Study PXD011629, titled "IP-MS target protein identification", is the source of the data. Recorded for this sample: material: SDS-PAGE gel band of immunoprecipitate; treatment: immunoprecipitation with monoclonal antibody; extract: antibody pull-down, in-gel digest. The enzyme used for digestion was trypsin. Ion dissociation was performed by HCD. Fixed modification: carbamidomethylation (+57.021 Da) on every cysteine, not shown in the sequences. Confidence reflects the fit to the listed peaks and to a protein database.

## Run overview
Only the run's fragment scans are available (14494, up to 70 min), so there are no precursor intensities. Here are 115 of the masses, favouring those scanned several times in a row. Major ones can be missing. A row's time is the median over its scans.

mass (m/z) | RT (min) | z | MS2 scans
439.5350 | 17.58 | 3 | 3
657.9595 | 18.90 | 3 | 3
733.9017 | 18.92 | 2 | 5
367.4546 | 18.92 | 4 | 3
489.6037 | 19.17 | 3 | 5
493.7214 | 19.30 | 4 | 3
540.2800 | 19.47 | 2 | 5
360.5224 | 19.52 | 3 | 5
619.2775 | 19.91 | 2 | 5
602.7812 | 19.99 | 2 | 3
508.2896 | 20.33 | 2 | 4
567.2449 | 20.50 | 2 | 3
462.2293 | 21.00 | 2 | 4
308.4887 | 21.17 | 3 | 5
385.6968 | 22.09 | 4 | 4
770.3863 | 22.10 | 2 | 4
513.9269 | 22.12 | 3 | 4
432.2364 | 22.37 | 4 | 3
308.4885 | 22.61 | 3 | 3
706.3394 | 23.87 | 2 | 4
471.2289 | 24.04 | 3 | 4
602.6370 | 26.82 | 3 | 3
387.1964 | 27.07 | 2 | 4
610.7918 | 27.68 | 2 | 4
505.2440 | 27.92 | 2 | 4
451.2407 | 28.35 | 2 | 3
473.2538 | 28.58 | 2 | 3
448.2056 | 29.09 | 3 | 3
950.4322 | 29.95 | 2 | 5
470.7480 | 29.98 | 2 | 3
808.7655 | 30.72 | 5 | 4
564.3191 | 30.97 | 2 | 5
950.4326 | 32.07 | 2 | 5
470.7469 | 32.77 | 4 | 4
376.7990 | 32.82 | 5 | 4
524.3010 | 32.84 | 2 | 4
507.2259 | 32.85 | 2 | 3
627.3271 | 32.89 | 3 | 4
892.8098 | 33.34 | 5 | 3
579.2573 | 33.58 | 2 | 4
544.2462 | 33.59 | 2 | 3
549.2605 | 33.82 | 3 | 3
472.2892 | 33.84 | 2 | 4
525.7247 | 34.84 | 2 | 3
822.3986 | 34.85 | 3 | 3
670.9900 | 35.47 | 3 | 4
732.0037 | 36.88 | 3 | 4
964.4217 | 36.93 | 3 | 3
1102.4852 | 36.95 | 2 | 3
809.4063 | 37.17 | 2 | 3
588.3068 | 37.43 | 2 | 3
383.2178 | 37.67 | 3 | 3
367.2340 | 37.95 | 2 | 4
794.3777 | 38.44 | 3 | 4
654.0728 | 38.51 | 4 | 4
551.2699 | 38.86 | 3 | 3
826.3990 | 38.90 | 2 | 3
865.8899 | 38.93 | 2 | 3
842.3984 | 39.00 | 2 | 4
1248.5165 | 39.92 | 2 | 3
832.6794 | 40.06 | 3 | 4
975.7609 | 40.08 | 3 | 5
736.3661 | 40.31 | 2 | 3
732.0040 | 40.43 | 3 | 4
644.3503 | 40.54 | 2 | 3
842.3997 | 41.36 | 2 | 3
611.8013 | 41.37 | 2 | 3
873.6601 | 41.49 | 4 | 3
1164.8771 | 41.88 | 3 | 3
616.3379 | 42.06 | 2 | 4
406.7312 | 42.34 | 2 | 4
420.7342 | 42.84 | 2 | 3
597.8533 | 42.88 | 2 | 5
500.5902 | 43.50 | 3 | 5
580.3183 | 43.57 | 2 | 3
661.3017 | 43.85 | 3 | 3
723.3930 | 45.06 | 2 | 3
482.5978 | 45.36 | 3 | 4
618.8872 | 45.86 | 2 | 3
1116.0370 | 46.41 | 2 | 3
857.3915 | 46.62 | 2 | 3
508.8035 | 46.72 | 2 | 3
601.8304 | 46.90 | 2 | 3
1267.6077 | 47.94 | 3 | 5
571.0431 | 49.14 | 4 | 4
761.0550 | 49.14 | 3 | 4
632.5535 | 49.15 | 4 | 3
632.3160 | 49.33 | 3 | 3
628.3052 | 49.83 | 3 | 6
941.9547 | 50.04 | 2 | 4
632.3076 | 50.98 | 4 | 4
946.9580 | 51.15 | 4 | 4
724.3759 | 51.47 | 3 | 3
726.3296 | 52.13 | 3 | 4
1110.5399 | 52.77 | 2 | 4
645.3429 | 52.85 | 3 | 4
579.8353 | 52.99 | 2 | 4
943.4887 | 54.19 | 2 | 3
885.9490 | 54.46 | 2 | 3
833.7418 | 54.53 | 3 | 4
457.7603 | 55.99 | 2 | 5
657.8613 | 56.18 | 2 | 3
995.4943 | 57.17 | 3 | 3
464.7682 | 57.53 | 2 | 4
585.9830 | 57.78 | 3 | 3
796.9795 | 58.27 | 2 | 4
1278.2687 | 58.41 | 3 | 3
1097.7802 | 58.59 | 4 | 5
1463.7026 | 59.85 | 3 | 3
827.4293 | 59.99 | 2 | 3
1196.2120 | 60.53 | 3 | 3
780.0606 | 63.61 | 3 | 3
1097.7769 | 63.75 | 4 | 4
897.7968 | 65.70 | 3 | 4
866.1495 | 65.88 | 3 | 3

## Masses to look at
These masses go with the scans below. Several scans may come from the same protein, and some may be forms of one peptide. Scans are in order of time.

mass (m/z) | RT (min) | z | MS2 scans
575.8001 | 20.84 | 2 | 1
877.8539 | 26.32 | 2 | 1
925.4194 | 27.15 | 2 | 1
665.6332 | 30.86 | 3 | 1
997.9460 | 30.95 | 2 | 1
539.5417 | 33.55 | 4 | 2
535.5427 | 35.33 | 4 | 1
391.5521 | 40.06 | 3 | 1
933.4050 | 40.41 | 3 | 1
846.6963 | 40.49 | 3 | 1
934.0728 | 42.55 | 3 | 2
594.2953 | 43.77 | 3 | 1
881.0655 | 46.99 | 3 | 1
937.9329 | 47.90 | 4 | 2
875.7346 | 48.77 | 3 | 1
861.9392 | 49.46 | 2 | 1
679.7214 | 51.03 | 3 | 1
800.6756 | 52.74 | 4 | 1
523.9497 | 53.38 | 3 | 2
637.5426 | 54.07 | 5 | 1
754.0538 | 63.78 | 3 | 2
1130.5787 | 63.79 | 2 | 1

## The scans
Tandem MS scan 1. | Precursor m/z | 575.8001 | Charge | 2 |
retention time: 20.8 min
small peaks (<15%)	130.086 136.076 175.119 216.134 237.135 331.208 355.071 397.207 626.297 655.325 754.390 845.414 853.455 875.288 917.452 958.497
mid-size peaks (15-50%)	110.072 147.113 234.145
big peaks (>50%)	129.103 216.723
Peptide: KLEM[Oxidation]HVYSK, 99%
Protein: Cleavage and polyadenylation specificity factor subunit 3 (CPSF3, Q9UKF6, Homo sapiens)
Peak labels: 110.072 immonium H, 129.103 y1-H2O, 130.086 y1-NH3, 136.076 immonium Y, 147.113 y1, 216.134 y2-H2O, 234.145 y2, 397.207 y3, 655.325 b5, 754.390 b6, 845.414 y7-CH4SO, 853.455 b7-CH4SO, 917.452 b7, 958.497 y8-CH4SO

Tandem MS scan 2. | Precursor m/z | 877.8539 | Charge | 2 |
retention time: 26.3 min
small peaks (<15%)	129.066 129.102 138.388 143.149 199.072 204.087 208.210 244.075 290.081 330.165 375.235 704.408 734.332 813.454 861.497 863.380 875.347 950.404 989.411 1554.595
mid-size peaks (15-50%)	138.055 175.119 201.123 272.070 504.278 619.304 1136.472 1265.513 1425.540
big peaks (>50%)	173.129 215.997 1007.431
Peptide: TVECEEGSEDDESLR, 99%
Protein: Cleavage and polyadenylation specificity factor subunit 3 (CPSF3, Q9UKF6, Homo sapiens)
Peak labels: 173.129 a2, 175.119 y1, 201.123 b2, 272.070 int EC-H2O, 290.081 int EC, 330.165 b3, 375.235 y3, 504.278 y4, 619.304 y5, 734.332 y6, 863.380 y7, 950.404 y8, 989.411 y9-H2O, 1007.431 y9, 1136.472 y10, 1265.513 y11, 1425.540 y12, 1554.595 y13

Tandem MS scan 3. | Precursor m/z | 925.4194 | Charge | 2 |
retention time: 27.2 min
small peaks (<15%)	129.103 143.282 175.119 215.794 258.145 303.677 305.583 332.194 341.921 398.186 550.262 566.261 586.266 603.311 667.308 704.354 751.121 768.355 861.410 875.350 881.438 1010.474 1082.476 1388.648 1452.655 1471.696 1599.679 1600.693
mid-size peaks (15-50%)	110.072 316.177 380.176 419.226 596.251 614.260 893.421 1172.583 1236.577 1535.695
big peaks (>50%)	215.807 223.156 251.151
Peptide: HIM[Oxidation]SEPEEITTM[Oxidation]SGQK, 99%
Protein: Cleavage and polyadenylation specificity factor subunit 3 (CPSF3, Q9UKF6, Homo sapiens)
Peak labels: 110.072 immonium H, 129.103 y1-H2O, 223.156 a2, 251.151 b2, 258.145 y2-NH3, 332.194 y3, 380.176 b3-H2O, 398.186 b3, 419.226 y4, 550.262 b5-CH4SO, 566.261 y5, 586.266 a5, 596.251 b5-H2O, 603.311 y6-CH4SO, 614.260 b5, 667.308 y6, 704.354 y7-CH4SO, 768.355 y7, 881.438 y8, 893.421 prec-CH4SO++, 1010.474 y9, 1082.476 b9, 1172.583 y11-CH4SO, 1236.577 y11, 1388.648 y13-CH4SO, 1452.655 y13, 1535.695 y14-CH4SO, 1599.679 y14, 1600.693 y14 isotope

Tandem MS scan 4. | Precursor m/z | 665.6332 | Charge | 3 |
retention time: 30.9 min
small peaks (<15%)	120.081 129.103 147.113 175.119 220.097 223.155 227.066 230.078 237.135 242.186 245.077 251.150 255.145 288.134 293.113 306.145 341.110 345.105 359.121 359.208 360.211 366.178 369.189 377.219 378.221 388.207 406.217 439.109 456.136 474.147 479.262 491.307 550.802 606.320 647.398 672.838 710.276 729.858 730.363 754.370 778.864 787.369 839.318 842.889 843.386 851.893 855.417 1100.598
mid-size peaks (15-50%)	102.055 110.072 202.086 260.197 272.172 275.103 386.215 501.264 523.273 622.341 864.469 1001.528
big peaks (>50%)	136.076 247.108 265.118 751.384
Peptide: EYEDNDEVHIEVHNPR, 99%
Protein: Cleavage and polyadenylation specificity factor subunit 3 (CPSF3, Q9UKF6, Homo sapiens)
Peak labels: 102.055 a1, 110.072 immonium H, 136.076 immonium Y, 175.119 y1, 223.155 int HI-CO, 227.066 int ED-H2O, 230.078 int DN, 237.135 int VH, 245.077 int ED, 251.150 int HI, 255.145 y2-NH3, 265.118 a2, 272.172 y2, 275.103 b2-H2O, 293.113 b2, 341.110 int EDN-H2O, 345.105 int DND, 359.121 int EDN, 366.178 int EVH, 369.189 y3-NH3, 386.215 y3, 474.147 int EDND, 479.262 int EVHI, 501.264 y8++, 523.273 y4, 550.802 y9++, 606.320 y10-H2O++, 622.341 y5, 672.838 y11++, 729.858 y12++, 730.363 y12++ isotope, 751.384 y6, 778.864 y13-NH3++, 787.369 y13++, 842.889 y14-H2O++, 843.386 y14-NH3++, 851.893 y14++, 864.469 y7, 1001.528 y8, 1100.598 y9

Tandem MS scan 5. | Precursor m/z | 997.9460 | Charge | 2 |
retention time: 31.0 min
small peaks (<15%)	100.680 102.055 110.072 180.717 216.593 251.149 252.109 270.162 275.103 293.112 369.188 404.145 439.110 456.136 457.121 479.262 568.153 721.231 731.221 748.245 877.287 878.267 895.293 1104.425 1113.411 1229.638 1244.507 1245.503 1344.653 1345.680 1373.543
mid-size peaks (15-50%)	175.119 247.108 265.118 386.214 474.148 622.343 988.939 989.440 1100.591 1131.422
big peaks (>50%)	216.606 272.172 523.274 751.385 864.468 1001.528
Same neutral mass as scan 4, at another charge and at about the same time. Recurring here: that scan's y2, y3, y4, y5, y6, y7, y8 and y9.
Peptide: EYEDNDEVHIEVHNPR, 99%
Protein: Cleavage and polyadenylation specificity factor subunit 3 (CPSF3, Q9UKF6, Homo sapiens)
Peak labels: 102.055 a1, 110.072 immonium H, 175.119 y1, 251.149 int HI, 252.109 int HN, 265.118 a2, 272.172 y2, 275.103 b2-H2O, 293.112 b2, 369.188 y3-NH3, 386.214 y3, 404.145 b3-H2O, 474.148 int EDND, 479.262 int EVHI, 523.274 y4, 622.343 y5, 748.245 b6-H2O, 751.385 y6, 864.468 y7, 877.287 b7-H2O, 878.267 b7-NH3, 895.293 b7, 988.939 prec-H2O++, 989.440 prec-NH3++, 1001.528 y8, 1100.591 y9, 1113.411 b9-H2O, 1131.422 b9, 1229.638 y10, 1244.507 b10, 1245.503 b10 isotope, 1344.653 y11, 1373.543 b11

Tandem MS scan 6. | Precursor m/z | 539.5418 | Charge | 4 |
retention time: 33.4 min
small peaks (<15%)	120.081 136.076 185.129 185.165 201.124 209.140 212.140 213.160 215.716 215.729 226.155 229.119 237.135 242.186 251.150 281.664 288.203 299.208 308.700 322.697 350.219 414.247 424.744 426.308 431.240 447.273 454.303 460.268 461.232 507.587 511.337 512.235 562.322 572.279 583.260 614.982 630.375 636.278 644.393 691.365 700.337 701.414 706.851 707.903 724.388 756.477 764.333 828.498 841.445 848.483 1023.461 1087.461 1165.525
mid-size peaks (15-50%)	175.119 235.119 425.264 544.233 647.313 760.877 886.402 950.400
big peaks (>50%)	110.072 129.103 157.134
Peptide: ALKPPHVILVHGEQNEM[Oxidation]AR, 99%
Protein: Cleavage and polyadenylation specificity factor subunit 3 (CPSF3, Q9UKF6, Homo sapiens)
Peak labels: 110.072 immonium H, 157.134 a2, 175.119 y1, 185.129 b2, 322.697 b6++, 350.219 int HVI, 431.240 int PPHV, 447.273 int PHVI, 460.268 int KPPH, 512.235 y9-CH4SO++, 544.233 y9++, 572.279 y5-CH4SO, 614.982 y16+++, 636.278 y5, 644.393 b6, 700.337 y6-CH4SO, 706.851 y12++, 764.333 y6, 886.402 y8-CH4SO, 950.400 y8, 1023.461 y9-CH4SO, 1087.461 y9

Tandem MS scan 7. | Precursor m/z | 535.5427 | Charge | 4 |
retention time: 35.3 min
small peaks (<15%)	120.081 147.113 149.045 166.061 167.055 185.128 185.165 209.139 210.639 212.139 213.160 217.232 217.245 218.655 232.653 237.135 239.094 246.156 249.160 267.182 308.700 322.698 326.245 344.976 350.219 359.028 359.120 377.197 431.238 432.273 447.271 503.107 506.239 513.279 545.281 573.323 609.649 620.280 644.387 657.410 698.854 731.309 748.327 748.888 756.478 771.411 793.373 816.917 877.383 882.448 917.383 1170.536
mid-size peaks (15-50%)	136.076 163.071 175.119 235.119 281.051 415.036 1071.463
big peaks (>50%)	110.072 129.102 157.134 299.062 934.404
Relative to scan 6, this peptide measures about 16.00 Da lighter. Shared peaks include that scan's b2, b6, b6++ and y1. Shifted by that mass, divided by the ion's charge: that scan's y5 to 620.280, y8 to 934.404, y9 to 1071.463, y12++ to 698.854, y16+++ to 609.649.
Peptide: ALKPPHVILVHGEQNEMAR, 99%
Protein: Cleavage and polyadenylation specificity factor subunit 3 (CPSF3, Q9UKF6, Homo sapiens)
Peak labels: 110.072 immonium H, 157.134 a2, 175.119 y1, 185.128 b2, 246.156 y2, 322.698 b6++, 326.245 int VIL, 350.219 int HVI, 377.197 y3, 431.238 int PPHV, 447.271 int PHVI, 506.239 y4, 609.649 y16+++, 620.280 y5, 644.387 b6, 657.410 int PPHVIL, 698.854 y12++, 731.309 y6-NH3, 816.917 y14++, 877.383 y7, 917.383 y8-NH3, 934.404 y8, 1071.463 y9, 1170.536 y10

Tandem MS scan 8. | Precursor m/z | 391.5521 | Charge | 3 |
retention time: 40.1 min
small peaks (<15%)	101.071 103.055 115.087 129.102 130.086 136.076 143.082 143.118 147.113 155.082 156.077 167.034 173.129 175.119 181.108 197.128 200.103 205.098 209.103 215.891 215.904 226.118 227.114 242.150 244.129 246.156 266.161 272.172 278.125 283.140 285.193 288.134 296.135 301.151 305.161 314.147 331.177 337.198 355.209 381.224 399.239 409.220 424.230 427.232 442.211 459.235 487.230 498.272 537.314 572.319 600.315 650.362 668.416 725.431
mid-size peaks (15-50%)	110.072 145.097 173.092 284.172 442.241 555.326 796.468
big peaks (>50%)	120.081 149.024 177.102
Peptide: GFTAAGILSAHK, 99%
Protein: Pyrroline-5-carboxylate reductase 2 (PYCR2, Q96C36, Homo sapiens)
Peak labels: 110.072 immonium H, 115.087 int AA-CO, 120.081 immonium F, 129.102 y1-H2O, 130.086 y1-NH3, 143.082 int AA, 145.097 int TA-CO, 147.113 y1, 155.082 int TA-H2O, 173.092 int TA, 177.102 a2, 181.108 int AH-CO, 200.103 int AAG, 205.098 b2, 209.103 int AH, 226.118 int TAA-H2O, 242.150 int AGI, 244.129 int TAA, 266.161 y2-H2O, 278.125 int SAH-H2O, 284.172 y2, 288.134 b3-H2O, 296.135 int SAH, 301.151 int TAAG, 337.198 y3-H2O, 355.209 y3, 409.220 int LSAH, 424.230 y4-H2O, 442.241 y4, 487.230 b6-H2O, 537.314 y5-H2O, 555.326 y5, 600.315 b7-H2O, 668.416 y6, 725.431 y7, 796.468 y8

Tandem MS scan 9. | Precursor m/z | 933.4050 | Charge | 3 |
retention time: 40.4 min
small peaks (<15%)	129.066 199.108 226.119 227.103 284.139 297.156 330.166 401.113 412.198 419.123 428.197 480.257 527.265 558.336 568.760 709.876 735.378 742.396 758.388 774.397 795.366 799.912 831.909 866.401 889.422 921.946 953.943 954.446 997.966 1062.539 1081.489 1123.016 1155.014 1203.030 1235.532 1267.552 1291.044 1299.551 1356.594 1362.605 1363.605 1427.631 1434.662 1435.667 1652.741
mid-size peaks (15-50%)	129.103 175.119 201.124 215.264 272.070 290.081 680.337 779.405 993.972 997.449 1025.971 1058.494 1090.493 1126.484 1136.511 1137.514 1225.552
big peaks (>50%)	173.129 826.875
Compared with scan 2, this peptide measures about 1043.50 Da heavier. Shared peaks include that scan's b2, b3 and y1.
Peptide: TVECEEGSEDDESLREM[Oxidation]VELAAQR, 99%
Protein: Cleavage and polyadenylation specificity factor subunit 3 (CPSF3, Q9UKF6, Homo sapiens)
Peak labels: 173.129 a2, 175.119 y1, 201.124 b2, 330.166 b3, 401.113 int ECE-H2O, 419.123 int ECE, 558.336 y5, 709.876 y12++, 742.396 y13-CH4SO++, 774.397 y13++, 799.912 y14-CH4SO++, 831.909 y14++, 889.422 y15++, 921.946 y16-CH4SO++, 953.943 y16++, 954.446 y16++ isotope, 993.972 y18-CH4SO++, 1025.971 y18++, 1058.494 y19-CH4SO++, 1081.489 y19-H2O++, 1090.493 y19++, 1123.016 y20-CH4SO++, 1155.014 y20++, 1267.552 y22-CH4SO++, 1291.044 y22-NH3++, 1299.551 y22++

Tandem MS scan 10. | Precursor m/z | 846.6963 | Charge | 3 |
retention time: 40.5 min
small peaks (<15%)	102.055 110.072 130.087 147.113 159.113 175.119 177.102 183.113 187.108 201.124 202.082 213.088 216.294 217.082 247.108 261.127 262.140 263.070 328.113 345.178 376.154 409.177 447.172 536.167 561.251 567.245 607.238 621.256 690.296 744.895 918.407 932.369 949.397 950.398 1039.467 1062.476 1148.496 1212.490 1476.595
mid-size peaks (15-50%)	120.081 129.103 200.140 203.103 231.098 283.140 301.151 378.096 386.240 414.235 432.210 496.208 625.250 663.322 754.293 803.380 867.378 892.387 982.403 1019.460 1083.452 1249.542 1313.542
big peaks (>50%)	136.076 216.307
Peptide: VSNISADDM[Oxidation]LYTETDLEESM[Oxidation]DK, 99%
Protein: Cleavage and polyadenylation specificity factor subunit 3 (CPSF3, Q9UKF6, Homo sapiens)
Peak labels: 102.055 immonium E, 129.103 y1-H2O, 130.087 y1-NH3, 136.076 immonium Y, 147.113 y1, 159.113 a2, 183.113 int IS-H2O, 187.108 b2, 201.124 int IS, 202.082 int SN, 203.103 int TE-CO, 213.088 int TE-H2O, 217.082 int TD, 231.098 int TE, 261.127 int M[Oxidation]L, 262.140 y2, 263.070 int DM[Oxidation], 283.140 b3-H2O, 301.151 b3, 345.178 y3-CH4SO, 376.154 int DM[Oxidation]L, 378.096 int DDM[Oxidation], 386.240 a4, 409.177 y3, 414.235 b4, 432.210 y4-CH4SO, 447.172 int TETD, 496.208 y4, 561.251 y5-CH4SO, 607.238 y5-H2O, 625.250 y5, 690.296 y6-CH4SO, 754.293 y6, 803.380 y7-CH4SO, 867.378 y7, 918.407 y8-CH4SO, 932.369 b9-NH3, 949.397 b9, 950.398 b9 isotope, 982.403 y8, 1019.460 y9-CH4SO, 1062.476 b10, 1083.452 y9, 1148.496 y10-CH4SO, 1212.490 y10, 1249.542 y11-CH4SO, 1313.542 y11, 1476.595 y12

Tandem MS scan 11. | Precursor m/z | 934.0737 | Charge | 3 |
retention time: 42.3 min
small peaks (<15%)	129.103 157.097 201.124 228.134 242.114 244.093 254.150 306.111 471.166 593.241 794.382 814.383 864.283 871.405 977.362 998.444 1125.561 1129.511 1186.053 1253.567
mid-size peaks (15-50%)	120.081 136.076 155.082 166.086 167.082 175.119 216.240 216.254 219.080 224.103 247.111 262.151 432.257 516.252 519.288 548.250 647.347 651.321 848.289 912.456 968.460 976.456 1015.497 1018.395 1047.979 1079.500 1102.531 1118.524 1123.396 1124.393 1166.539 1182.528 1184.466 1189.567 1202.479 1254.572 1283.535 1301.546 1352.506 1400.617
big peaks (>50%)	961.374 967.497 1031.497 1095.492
Peptide: SMDHFDDIGPSVVM[Oxidation]ASPGMM[Dioxidation]QSGLSR, 55% / SMDHFDDIGPSVVM[Oxidation]ASPGM[Dioxidation]MQSGLSR, 30%
Localization is not certain.
Protein: Cleavage and polyadenylation specificity factor subunit 3 (CPSF3, Q9UKF6, Homo sapiens)
Peak labels (best match): 120.081 immonium F, 155.082 int GP, 175.119 y1, 201.124 int LS, 219.080 b2, 224.103 int GPS-H2O, 242.114 int GPS, 247.111 int VM[Oxidation], 262.151 y2, 306.111 a3, 432.257 y4, 471.166 b4, 519.288 y5, 548.250 y10++, 647.347 y6, 848.289 b7, 961.374 b8, 968.460 y19-NH3++, 998.444 y9, 1018.395 b9, 1095.492 y10, 1182.528 y11, 1184.466 b11-H2O, 1202.479 b11, 1253.567 y12, 1254.572 y12 isotope, 1283.535 b12-H2O, 1301.546 b12, 1400.617 b13

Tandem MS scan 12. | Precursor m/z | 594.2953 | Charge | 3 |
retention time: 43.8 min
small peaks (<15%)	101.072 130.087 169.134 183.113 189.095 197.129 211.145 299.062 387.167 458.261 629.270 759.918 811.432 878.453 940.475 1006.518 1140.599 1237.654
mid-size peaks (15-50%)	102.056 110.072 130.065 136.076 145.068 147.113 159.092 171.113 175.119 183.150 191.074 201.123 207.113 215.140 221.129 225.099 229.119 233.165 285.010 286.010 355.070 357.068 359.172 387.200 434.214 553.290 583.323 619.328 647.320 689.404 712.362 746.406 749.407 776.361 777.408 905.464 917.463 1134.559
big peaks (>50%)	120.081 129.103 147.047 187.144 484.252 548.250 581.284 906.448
Peptide: RYNFPVEVEVPM[Oxidation]ER, 99%
Protein: DNA-dependent protein kinase catalytic subunit (PRKDC, P78527, Homo sapiens)
Peak labels: 102.056 immonium E, 120.081 immonium F, 136.076 immonium Y, 175.119 y1, 359.172 int NFP, 387.200 y3-CH4SO, 434.214 b3, 484.252 y4-CH4SO, 548.250 y4, 553.290 a4, 581.284 b4, 583.323 y5-CH4SO, 647.320 y5, 712.362 y6-CH4SO, 749.407 a6, 776.361 y6, 777.408 b6, 811.432 y7-CH4SO, 878.453 a7, 906.448 b7, 940.475 y8-CH4SO, 1134.559 b9

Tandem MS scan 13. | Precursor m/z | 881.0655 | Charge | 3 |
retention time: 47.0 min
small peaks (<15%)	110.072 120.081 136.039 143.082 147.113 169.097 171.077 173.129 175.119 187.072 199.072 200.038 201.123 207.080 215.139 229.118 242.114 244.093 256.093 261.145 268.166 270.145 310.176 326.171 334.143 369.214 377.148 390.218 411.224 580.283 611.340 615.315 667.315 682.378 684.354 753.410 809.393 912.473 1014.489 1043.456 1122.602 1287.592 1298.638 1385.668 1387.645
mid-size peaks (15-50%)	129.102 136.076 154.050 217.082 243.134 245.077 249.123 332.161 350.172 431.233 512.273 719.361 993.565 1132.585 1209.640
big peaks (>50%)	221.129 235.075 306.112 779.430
Peptide: M[Oxidation]SVDYISFSAHTDYQQTSEFIR, 60%
Protein: Cleavage and polyadenylation specificity factor subunit 3 (CPSF3, Q9UKF6, Homo sapiens), if the peptide is right
Peak labels: 110.072 immonium H, 120.081 immonium F, 136.076 immonium Y, 171.077 b2-CH4SO, 175.119 y1, 207.080 a2, 235.075 b2, 270.145 b3-CH4SO, 334.143 b3, 1387.645 y11

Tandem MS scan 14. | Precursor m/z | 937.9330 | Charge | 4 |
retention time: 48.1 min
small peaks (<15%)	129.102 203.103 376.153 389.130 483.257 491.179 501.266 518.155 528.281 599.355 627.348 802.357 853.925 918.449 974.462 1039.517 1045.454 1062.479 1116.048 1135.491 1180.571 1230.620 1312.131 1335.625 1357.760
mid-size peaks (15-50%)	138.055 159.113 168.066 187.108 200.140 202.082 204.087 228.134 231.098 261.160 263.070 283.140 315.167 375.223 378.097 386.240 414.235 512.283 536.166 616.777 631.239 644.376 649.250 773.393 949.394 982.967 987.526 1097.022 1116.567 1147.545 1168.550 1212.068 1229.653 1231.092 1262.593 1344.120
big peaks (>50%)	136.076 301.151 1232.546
Against scan 10, this peptide measures about 1210.64 Da heavier. The peaks in common include scan 10's b2, b3, b4, b9 and b10.
Peptide: VSNISADDM[Oxidation]LYTETDLEESM[Oxidation]DKIETINFHEVK, 99%
Protein: Cleavage and polyadenylation specificity factor subunit 3 (CPSF3, Q9UKF6, Homo sapiens)
Peak labels: 129.102 y1-H2O, 136.076 immonium Y, 159.113 a2, 187.108 b2, 200.140 int NI-CO, 202.082 int SN, 203.103 int TE-CO, 228.134 int NI, 231.098 int TE, 263.070 int DM[Oxidation], 283.140 b3-H2O, 301.151 b3, 315.167 int SNI, 375.223 y3, 376.153 int DM[Oxidation]L, 378.097 int DDM[Oxidation], 386.240 a4, 389.130 int SADD, 414.235 b4, 483.257 b5-H2O, 491.179 int DDM[Oxidation]L, 501.266 b5, 512.283 y4, 773.393 y6, 802.357 b8, 853.925 y14++, 918.449 y15++, 949.394 b9, 974.462 y16-NH3++, 982.967 y16++, 987.526 y8, 1039.517 y17++, 1045.454 b10-NH3, 1062.479 b10, 1097.022 y18++, 1116.567 y9, 1147.545 y19++, 1212.068 y20++, 1229.653 y10, 1262.593 y21++, 1312.131 y22-CH4SO++, 1344.120 y22++

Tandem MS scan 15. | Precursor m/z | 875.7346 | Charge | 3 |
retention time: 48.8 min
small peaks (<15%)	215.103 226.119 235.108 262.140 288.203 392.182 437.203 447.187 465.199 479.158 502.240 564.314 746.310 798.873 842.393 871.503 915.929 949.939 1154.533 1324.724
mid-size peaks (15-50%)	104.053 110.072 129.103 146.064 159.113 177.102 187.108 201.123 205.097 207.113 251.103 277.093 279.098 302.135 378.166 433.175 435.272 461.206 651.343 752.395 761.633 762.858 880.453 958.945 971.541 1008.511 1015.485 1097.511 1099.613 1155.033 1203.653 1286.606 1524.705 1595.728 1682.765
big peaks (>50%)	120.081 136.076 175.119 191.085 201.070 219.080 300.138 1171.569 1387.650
Peptide: MSVDYISFSAHTDYQQTSEFIR, 99%
Protein: Cleavage and polyadenylation specificity factor subunit 3 (CPSF3, Q9UKF6, Homo sapiens)
Peak labels: 104.053 immonium M, 110.072 immonium H, 120.081 immonium F, 136.076 immonium Y, 159.113 int SV-CO, 175.119 y1, 187.108 int SV, 191.085 a2, 201.070 b2-H2O, 201.123 int IS, 207.113 int SF-CO, 215.103 int VD, 219.080 b2, 235.108 int SF, 251.103 int DY-CO, 279.098 int DY, 288.203 y2, 300.138 b3-H2O, 302.135 int SVD, 378.166 int VDY, 392.182 int DYI, 433.175 b4, 435.272 y3, 465.199 int SVDY, 564.314 y4, 651.343 y5, 752.395 y6, 762.858 y12++, 880.453 y7, 949.939 y16-H2O++, 958.945 y16++, 1008.511 y8, 1015.485 y17++, 1154.533 y19++, 1155.033 y19++ isotope, 1171.569 y9, 1286.606 y10, 1387.650 y11, 1524.705 y12, 1682.765 y14

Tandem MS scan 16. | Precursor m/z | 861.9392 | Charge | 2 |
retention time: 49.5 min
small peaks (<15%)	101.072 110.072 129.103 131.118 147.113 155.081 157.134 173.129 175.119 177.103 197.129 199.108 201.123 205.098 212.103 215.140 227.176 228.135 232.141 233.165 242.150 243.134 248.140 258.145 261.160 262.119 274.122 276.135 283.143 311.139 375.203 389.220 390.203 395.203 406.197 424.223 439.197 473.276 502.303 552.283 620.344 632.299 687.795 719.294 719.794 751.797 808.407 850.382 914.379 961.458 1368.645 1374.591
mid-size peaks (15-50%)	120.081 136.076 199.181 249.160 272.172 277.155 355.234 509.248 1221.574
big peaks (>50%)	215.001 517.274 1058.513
Peptide: LLQFYPSLEDPASSR, 99%
Protein: Linker for activation of T-cells family member 2 (LAT2, Q9GZY6, Homo sapiens)
Peak labels: 101.072 immonium Q, 120.081 immonium F, 136.076 immonium Y, 173.129 int SL-CO, 175.119 y1, 199.181 a2, 201.123 int SL, 215.140 int LE-CO, 227.176 b2, 242.150 int LQ, 243.134 int LE, 248.140 int QF-CO, 276.135 int QF, 283.143 int FY-CO, 311.139 int FY, 355.234 b3, 389.220 int LQF, 439.197 int QFY, 502.303 b4, 517.274 y5, 552.283 int LQFY, 632.299 y6, 961.458 y9, 1058.513 y10, 1221.574 y11, 1368.645 y12

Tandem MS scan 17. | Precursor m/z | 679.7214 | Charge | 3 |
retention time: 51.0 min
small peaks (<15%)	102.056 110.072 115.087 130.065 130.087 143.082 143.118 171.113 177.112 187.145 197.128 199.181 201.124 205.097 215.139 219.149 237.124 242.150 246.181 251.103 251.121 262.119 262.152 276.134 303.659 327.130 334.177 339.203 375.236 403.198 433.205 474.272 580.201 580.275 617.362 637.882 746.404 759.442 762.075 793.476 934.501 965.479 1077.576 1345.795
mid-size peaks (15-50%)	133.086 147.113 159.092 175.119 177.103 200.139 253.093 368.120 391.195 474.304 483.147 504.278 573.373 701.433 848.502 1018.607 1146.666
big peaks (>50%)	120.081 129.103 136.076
Peptide: LGYSVTAAKQGIFQVVISR, 99%
Protein: Sideroflexin-3 (SFXN3, Q9BWM7, Homo sapiens)
Peak labels: 115.087 int AA-CO, 120.081 immonium F, 136.076 immonium Y, 143.082 int AA, 143.118 a2, 171.113 b2, 175.119 y1, 200.139 int AK, 201.124 int VT, 251.103 int YS, 262.152 y2, 276.134 int FQ, 334.177 b3, 375.236 y3, 403.198 b4-H2O, 474.272 int FQVV, 474.304 y4, 573.373 y5, 637.882 y11++, 701.433 y6, 759.442 y14++, 848.502 y7, 1018.607 y9, 1146.666 y10, 1345.795 y12

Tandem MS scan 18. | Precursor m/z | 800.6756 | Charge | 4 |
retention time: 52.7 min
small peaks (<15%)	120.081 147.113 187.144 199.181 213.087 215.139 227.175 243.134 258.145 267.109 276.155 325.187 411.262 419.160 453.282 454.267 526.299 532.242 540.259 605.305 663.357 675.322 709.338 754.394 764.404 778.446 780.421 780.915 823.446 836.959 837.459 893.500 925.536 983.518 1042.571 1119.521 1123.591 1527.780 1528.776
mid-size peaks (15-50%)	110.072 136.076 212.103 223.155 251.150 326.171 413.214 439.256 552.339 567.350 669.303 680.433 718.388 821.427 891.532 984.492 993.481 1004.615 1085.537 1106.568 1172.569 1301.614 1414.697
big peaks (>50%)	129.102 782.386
Peptide: HLM[Oxidation]AAEIPNIKPDILIIESTYGTHIHEK, 99%
Protein: Cleavage and polyadenylation specificity factor subunit 3 (CPSF3, Q9UKF6, Homo sapiens)
Peak labels: 110.072 immonium H, 129.102 y1-H2O, 136.076 immonium Y, 147.113 y1, 199.181 int IL-CO, 212.103 int PN, 213.087 int PD, 215.139 int EI-CO, 223.155 a2, 227.175 int IL, 243.134 int EI, 251.150 b2, 258.145 y2-H2O, 267.109 int HE, 276.155 y2, 325.187 int IPN, 326.171 int PDI, 413.214 y3, 419.160 int M[Oxidation]AAE, 439.256 int PDIL, 453.282 int PNIK, 454.267 int IKPD, 526.299 y4, 540.259 b5, 552.339 int PDILI, 605.305 b6-CH4SO, 663.357 y5, 669.303 b6, 718.388 b7-CH4SO, 754.394 a7, 764.404 y6, 780.421 b14++, 782.386 b7, 821.427 y7, 836.959 b15++, 837.459 b15++ isotope, 893.500 b16++, 983.518 y17++, 984.492 y8, 993.481 b9, 1042.571 b10-CH4SO, 1085.537 y9, 1106.568 b10, 1172.569 y10, 1301.614 y11, 1414.697 y12, 1527.780 y13, 1528.776 y13 isotope

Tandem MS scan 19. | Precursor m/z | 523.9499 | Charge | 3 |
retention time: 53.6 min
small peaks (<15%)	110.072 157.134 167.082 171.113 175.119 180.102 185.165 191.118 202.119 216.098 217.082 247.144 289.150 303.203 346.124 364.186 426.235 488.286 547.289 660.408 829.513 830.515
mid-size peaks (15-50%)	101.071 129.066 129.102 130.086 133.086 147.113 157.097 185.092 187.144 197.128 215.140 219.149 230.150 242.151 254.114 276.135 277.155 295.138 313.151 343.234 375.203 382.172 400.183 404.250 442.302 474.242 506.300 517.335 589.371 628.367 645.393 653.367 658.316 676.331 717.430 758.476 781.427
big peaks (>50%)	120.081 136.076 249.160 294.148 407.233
Peptide: LYSPSQIGAFVLM[Oxidation]K, 99%
Protein: Stress-70 protein, mitochondrial (HSPA9, P38646, Homo sapiens)
Peak labels: 101.071 immonium Q, 120.081 immonium F, 129.102 y1-H2O, 130.086 y1-NH3, 136.076 immonium Y, 147.113 y1, 230.150 y2-CH4SO, 242.151 int IGA, 249.160 a2, 276.135 int GAF, 277.155 b2, 294.148 y2, 295.138 int PSQ-H2O, 313.151 int PSQ, 343.234 y3-CH4SO, 364.186 b3, 375.203 int GAFV, 400.183 int SPSQ, 407.233 y3, 426.235 int PSQI, 442.302 y4-CH4SO, 506.300 y4, 589.371 y5-CH4SO, 653.367 y5, 658.316 b6-H2O, 660.408 y6-CH4SO, 676.331 b6, 717.430 y7-CH4SO, 781.427 y7, 830.515 y8-CH4SO

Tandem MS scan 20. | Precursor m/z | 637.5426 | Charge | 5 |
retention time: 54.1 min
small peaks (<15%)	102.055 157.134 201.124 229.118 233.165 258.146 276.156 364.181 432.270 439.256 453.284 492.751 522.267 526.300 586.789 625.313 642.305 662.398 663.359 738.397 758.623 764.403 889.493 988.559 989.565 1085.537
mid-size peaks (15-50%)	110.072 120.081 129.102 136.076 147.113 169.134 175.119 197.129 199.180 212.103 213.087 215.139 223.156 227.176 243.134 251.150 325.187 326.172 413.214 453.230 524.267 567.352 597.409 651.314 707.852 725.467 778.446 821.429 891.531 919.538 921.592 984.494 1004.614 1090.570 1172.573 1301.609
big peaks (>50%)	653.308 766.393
Against scan 18, the neutral mass is about 16.00 Da lighter. The peaks in common include that scan's y4, y5, y6, y7, y8, y9, y10 and y11. Shifted by that mass: scan 18's b5 to 524.267, b6 to 653.308, b7 to 766.393, b10 to 1090.570.
Peptide: HLMAAEIPNIKPDILIIESTYGTHIHEK, 99%
Protein: Cleavage and polyadenylation specificity factor subunit 3 (CPSF3, Q9UKF6, Homo sapiens)
Peak labels: 102.055 immonium E, 110.072 immonium H, 129.102 y1-H2O, 136.076 immonium Y, 147.113 y1, 199.180 int IL-CO, 201.124 int DI-CO, 212.103 int PN, 213.087 int PD, 215.139 int EI-CO, 223.156 a2, 227.176 int IL, 229.118 int DI, 243.134 int EI, 251.150 b2, 258.146 y2-H2O, 276.156 y2, 325.187 int IPN, 326.172 int PDI, 364.181 b3-H2O, 413.214 y3, 439.256 int PDIL, 453.230 b4, 453.284 int PNIK, 492.751 y8++, 524.267 b5, 526.300 y4, 586.789 y10++, 625.313 a6, 642.305 y11-H2O++, 651.314 y11++, 653.308 b6, 663.359 y5, 707.852 y12++, 738.397 a7, 764.403 y6, 766.393 b7, 821.429 y7, 984.494 y8, 1085.537 y9, 1090.570 b10, 1172.573 y10, 1301.609 y11
Likely also present: FKPGAFIAGVPVQPVLIR (3+), giving 175.119 y1, 597.409 y5, 725.467 y6, 889.493 b9, 921.592 y8, 988.559 b10

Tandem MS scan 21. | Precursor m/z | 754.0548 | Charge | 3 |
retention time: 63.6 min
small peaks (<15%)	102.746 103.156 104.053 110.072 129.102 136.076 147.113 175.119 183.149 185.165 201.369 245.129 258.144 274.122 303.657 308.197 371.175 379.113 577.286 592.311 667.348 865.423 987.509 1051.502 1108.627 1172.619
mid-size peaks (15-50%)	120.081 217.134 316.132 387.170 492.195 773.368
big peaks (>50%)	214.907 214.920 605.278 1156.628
Peptide: ICM[Oxidation]AIPAMAIPPLIM[Oxidation]DTLEK, 85%
Protein: Sideroflexin-3 (SFXN3, Q9BWM7, Homo sapiens)
Peak labels: 104.053 immonium M, 129.102 y1-H2O, 147.113 y1, 258.144 y2-H2O, 274.122 b2, 308.197 int IPP, 371.175 int PAMA, 379.113 int CM[Oxidation]A, 492.195 b4, 577.286 a5, 605.278 b5, 773.368 b7, 1108.627 y10-CH4SO, 1172.619 y10

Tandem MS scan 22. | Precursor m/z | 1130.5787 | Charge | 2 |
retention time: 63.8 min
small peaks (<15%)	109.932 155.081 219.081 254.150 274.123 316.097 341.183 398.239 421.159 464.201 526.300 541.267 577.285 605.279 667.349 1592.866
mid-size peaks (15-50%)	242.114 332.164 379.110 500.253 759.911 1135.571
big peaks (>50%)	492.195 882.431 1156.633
Same neutral mass as scan 21, in a different charge state and at about the same time. A modification may sit on another residue here, which would move the fragments between the two sites. Shared peaks include that scan's b2, b4 and b5.
Peptide: ICM[Oxidation]AIPAM[Oxidation]AIPPLIMDTLEK, 90%
Protein: Sideroflexin-3 (SFXN3, Q9BWM7, Homo sapiens)
Peak labels: 219.081 int M[Oxidation]A, 274.123 b2, 332.164 int M[Oxidation]AI, 379.110 int CM[Oxidation]A, 421.159 b3, 464.201 a4, 492.195 b4, 500.253 int PAM[Oxidation]AI, 577.285 a5, 605.279 b5, 667.349 int PPLIMD, 1156.633 y10

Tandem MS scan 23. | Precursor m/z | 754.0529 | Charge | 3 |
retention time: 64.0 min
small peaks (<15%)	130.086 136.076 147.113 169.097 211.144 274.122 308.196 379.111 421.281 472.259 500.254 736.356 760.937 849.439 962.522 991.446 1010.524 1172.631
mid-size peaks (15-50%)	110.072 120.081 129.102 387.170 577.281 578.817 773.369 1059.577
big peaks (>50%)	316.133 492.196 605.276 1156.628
The same precursor as scan 21 and at about the same time. A modification may sit on another residue here, which would move the fragments between the two sites. The peaks in common include that scan's b2, b4, b5, b7 and y1.
Peptide: ICM[Oxidation]AIPAM[Oxidation]AIPPLIMDTLEK, 99%
Protein: Sideroflexin-3 (SFXN3, Q9BWM7, Homo sapiens)
Peak labels: 129.102 y1-H2O, 130.086 y1-NH3, 147.113 y1, 169.097 int PA, 211.144 int IP, 274.122 b2, 308.196 int IPP, 316.133 int PAM[Oxidation], 379.111 int CM[Oxidation]A, 387.170 int PAM[Oxidation]A, 421.281 int IPPL, 492.196 b4, 500.254 int PAM[Oxidation]AI, 577.281 a5, 578.817 y10++, 605.276 b5, 736.356 y6, 773.369 b7, 849.439 y7, 962.522 y8, 991.446 b9, 1059.577 y9, 1156.628 y10

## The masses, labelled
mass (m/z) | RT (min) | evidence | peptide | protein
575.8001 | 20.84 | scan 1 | KLEM[Oxidation]HVYSK | CPSF3
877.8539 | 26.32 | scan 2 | TVECEEGSEDDESLR | CPSF3
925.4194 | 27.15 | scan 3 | HIM[Oxidation]SEPEEITTM[Oxidation]SGQK | CPSF3
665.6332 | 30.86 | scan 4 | EYEDNDEVHIEVHNPR | CPSF3
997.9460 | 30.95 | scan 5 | EYEDNDEVHIEVHNPR | CPSF3
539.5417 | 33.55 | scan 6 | ALKPPHVILVHGEQNEM[Oxidation]AR | CPSF3
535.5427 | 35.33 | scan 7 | ALKPPHVILVHGEQNEMAR | CPSF3
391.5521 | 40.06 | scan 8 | GFTAAGILSAHK | PYCR2
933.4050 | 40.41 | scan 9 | TVECEEGSEDDESLREM[Oxidation]VELAAQR | CPSF3
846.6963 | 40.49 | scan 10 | VSNISADDM[Oxidation]LYTETDLEESM[Oxidation]DK | CPSF3
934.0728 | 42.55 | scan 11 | SMDHFDDIGPSVVM[Oxidation]ASPGMM[Dioxidation]QSGLSR (site uncertain) | CPSF3
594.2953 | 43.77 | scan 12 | RYNFPVEVEVPM[Oxidation]ER | PRKDC
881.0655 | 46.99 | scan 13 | M[Oxidation]SVDYISFSAHTDYQQTSEFIR (uncertain) | CPSF3, if the peptide is right
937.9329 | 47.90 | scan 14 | VSNISADDM[Oxidation]LYTETDLEESM[Oxidation]DKIETINFHEVK | CPSF3
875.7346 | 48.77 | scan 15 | MSVDYISFSAHTDYQQTSEFIR | CPSF3
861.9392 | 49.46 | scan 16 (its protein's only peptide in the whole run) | LLQFYPSLEDPASSR | LAT2 (rests on one peptide)
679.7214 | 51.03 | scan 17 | LGYSVTAAKQGIFQVVISR | SFXN3
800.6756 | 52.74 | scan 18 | HLM[Oxidation]AAEIPNIKPDILIIESTYGTHIHEK | CPSF3
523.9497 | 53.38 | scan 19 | LYSPSQIGAFVLM[Oxidation]K | HSPA9
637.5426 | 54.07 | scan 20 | HLMAAEIPNIKPDILIIESTYGTHIHEK | CPSF3
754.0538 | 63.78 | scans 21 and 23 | ICM[Oxidation]AIPAM[Oxidation]AIPPLIMDTLEK | SFXN3
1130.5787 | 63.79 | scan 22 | ICM[Oxidation]AIPAM[Oxidation]AIPPLIMDTLEK | SFXN3

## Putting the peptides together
- Scans 1, 2, 3, 4, 5, 6, 7, 9, 10, 11, 14, 15, 18 and 20: 11 peptides of Cleavage and polyadenylation specificity factor subunit 3 (CPSF3, Q9UKF6, Homo sapiens). These scans cover residues 113-144, 187-214, 313-338, 366-381, 386-426, 434-449, 604-612 and 652-675 of its 684 residues. Scan 13 may belong here too.
- Scans 17, 21, 22 and 23: 2 peptides of Sideroflexin-3 (SFXN3, Q9BWM7, Homo sapiens). These scans cover residues 214-252 of its 321 residues.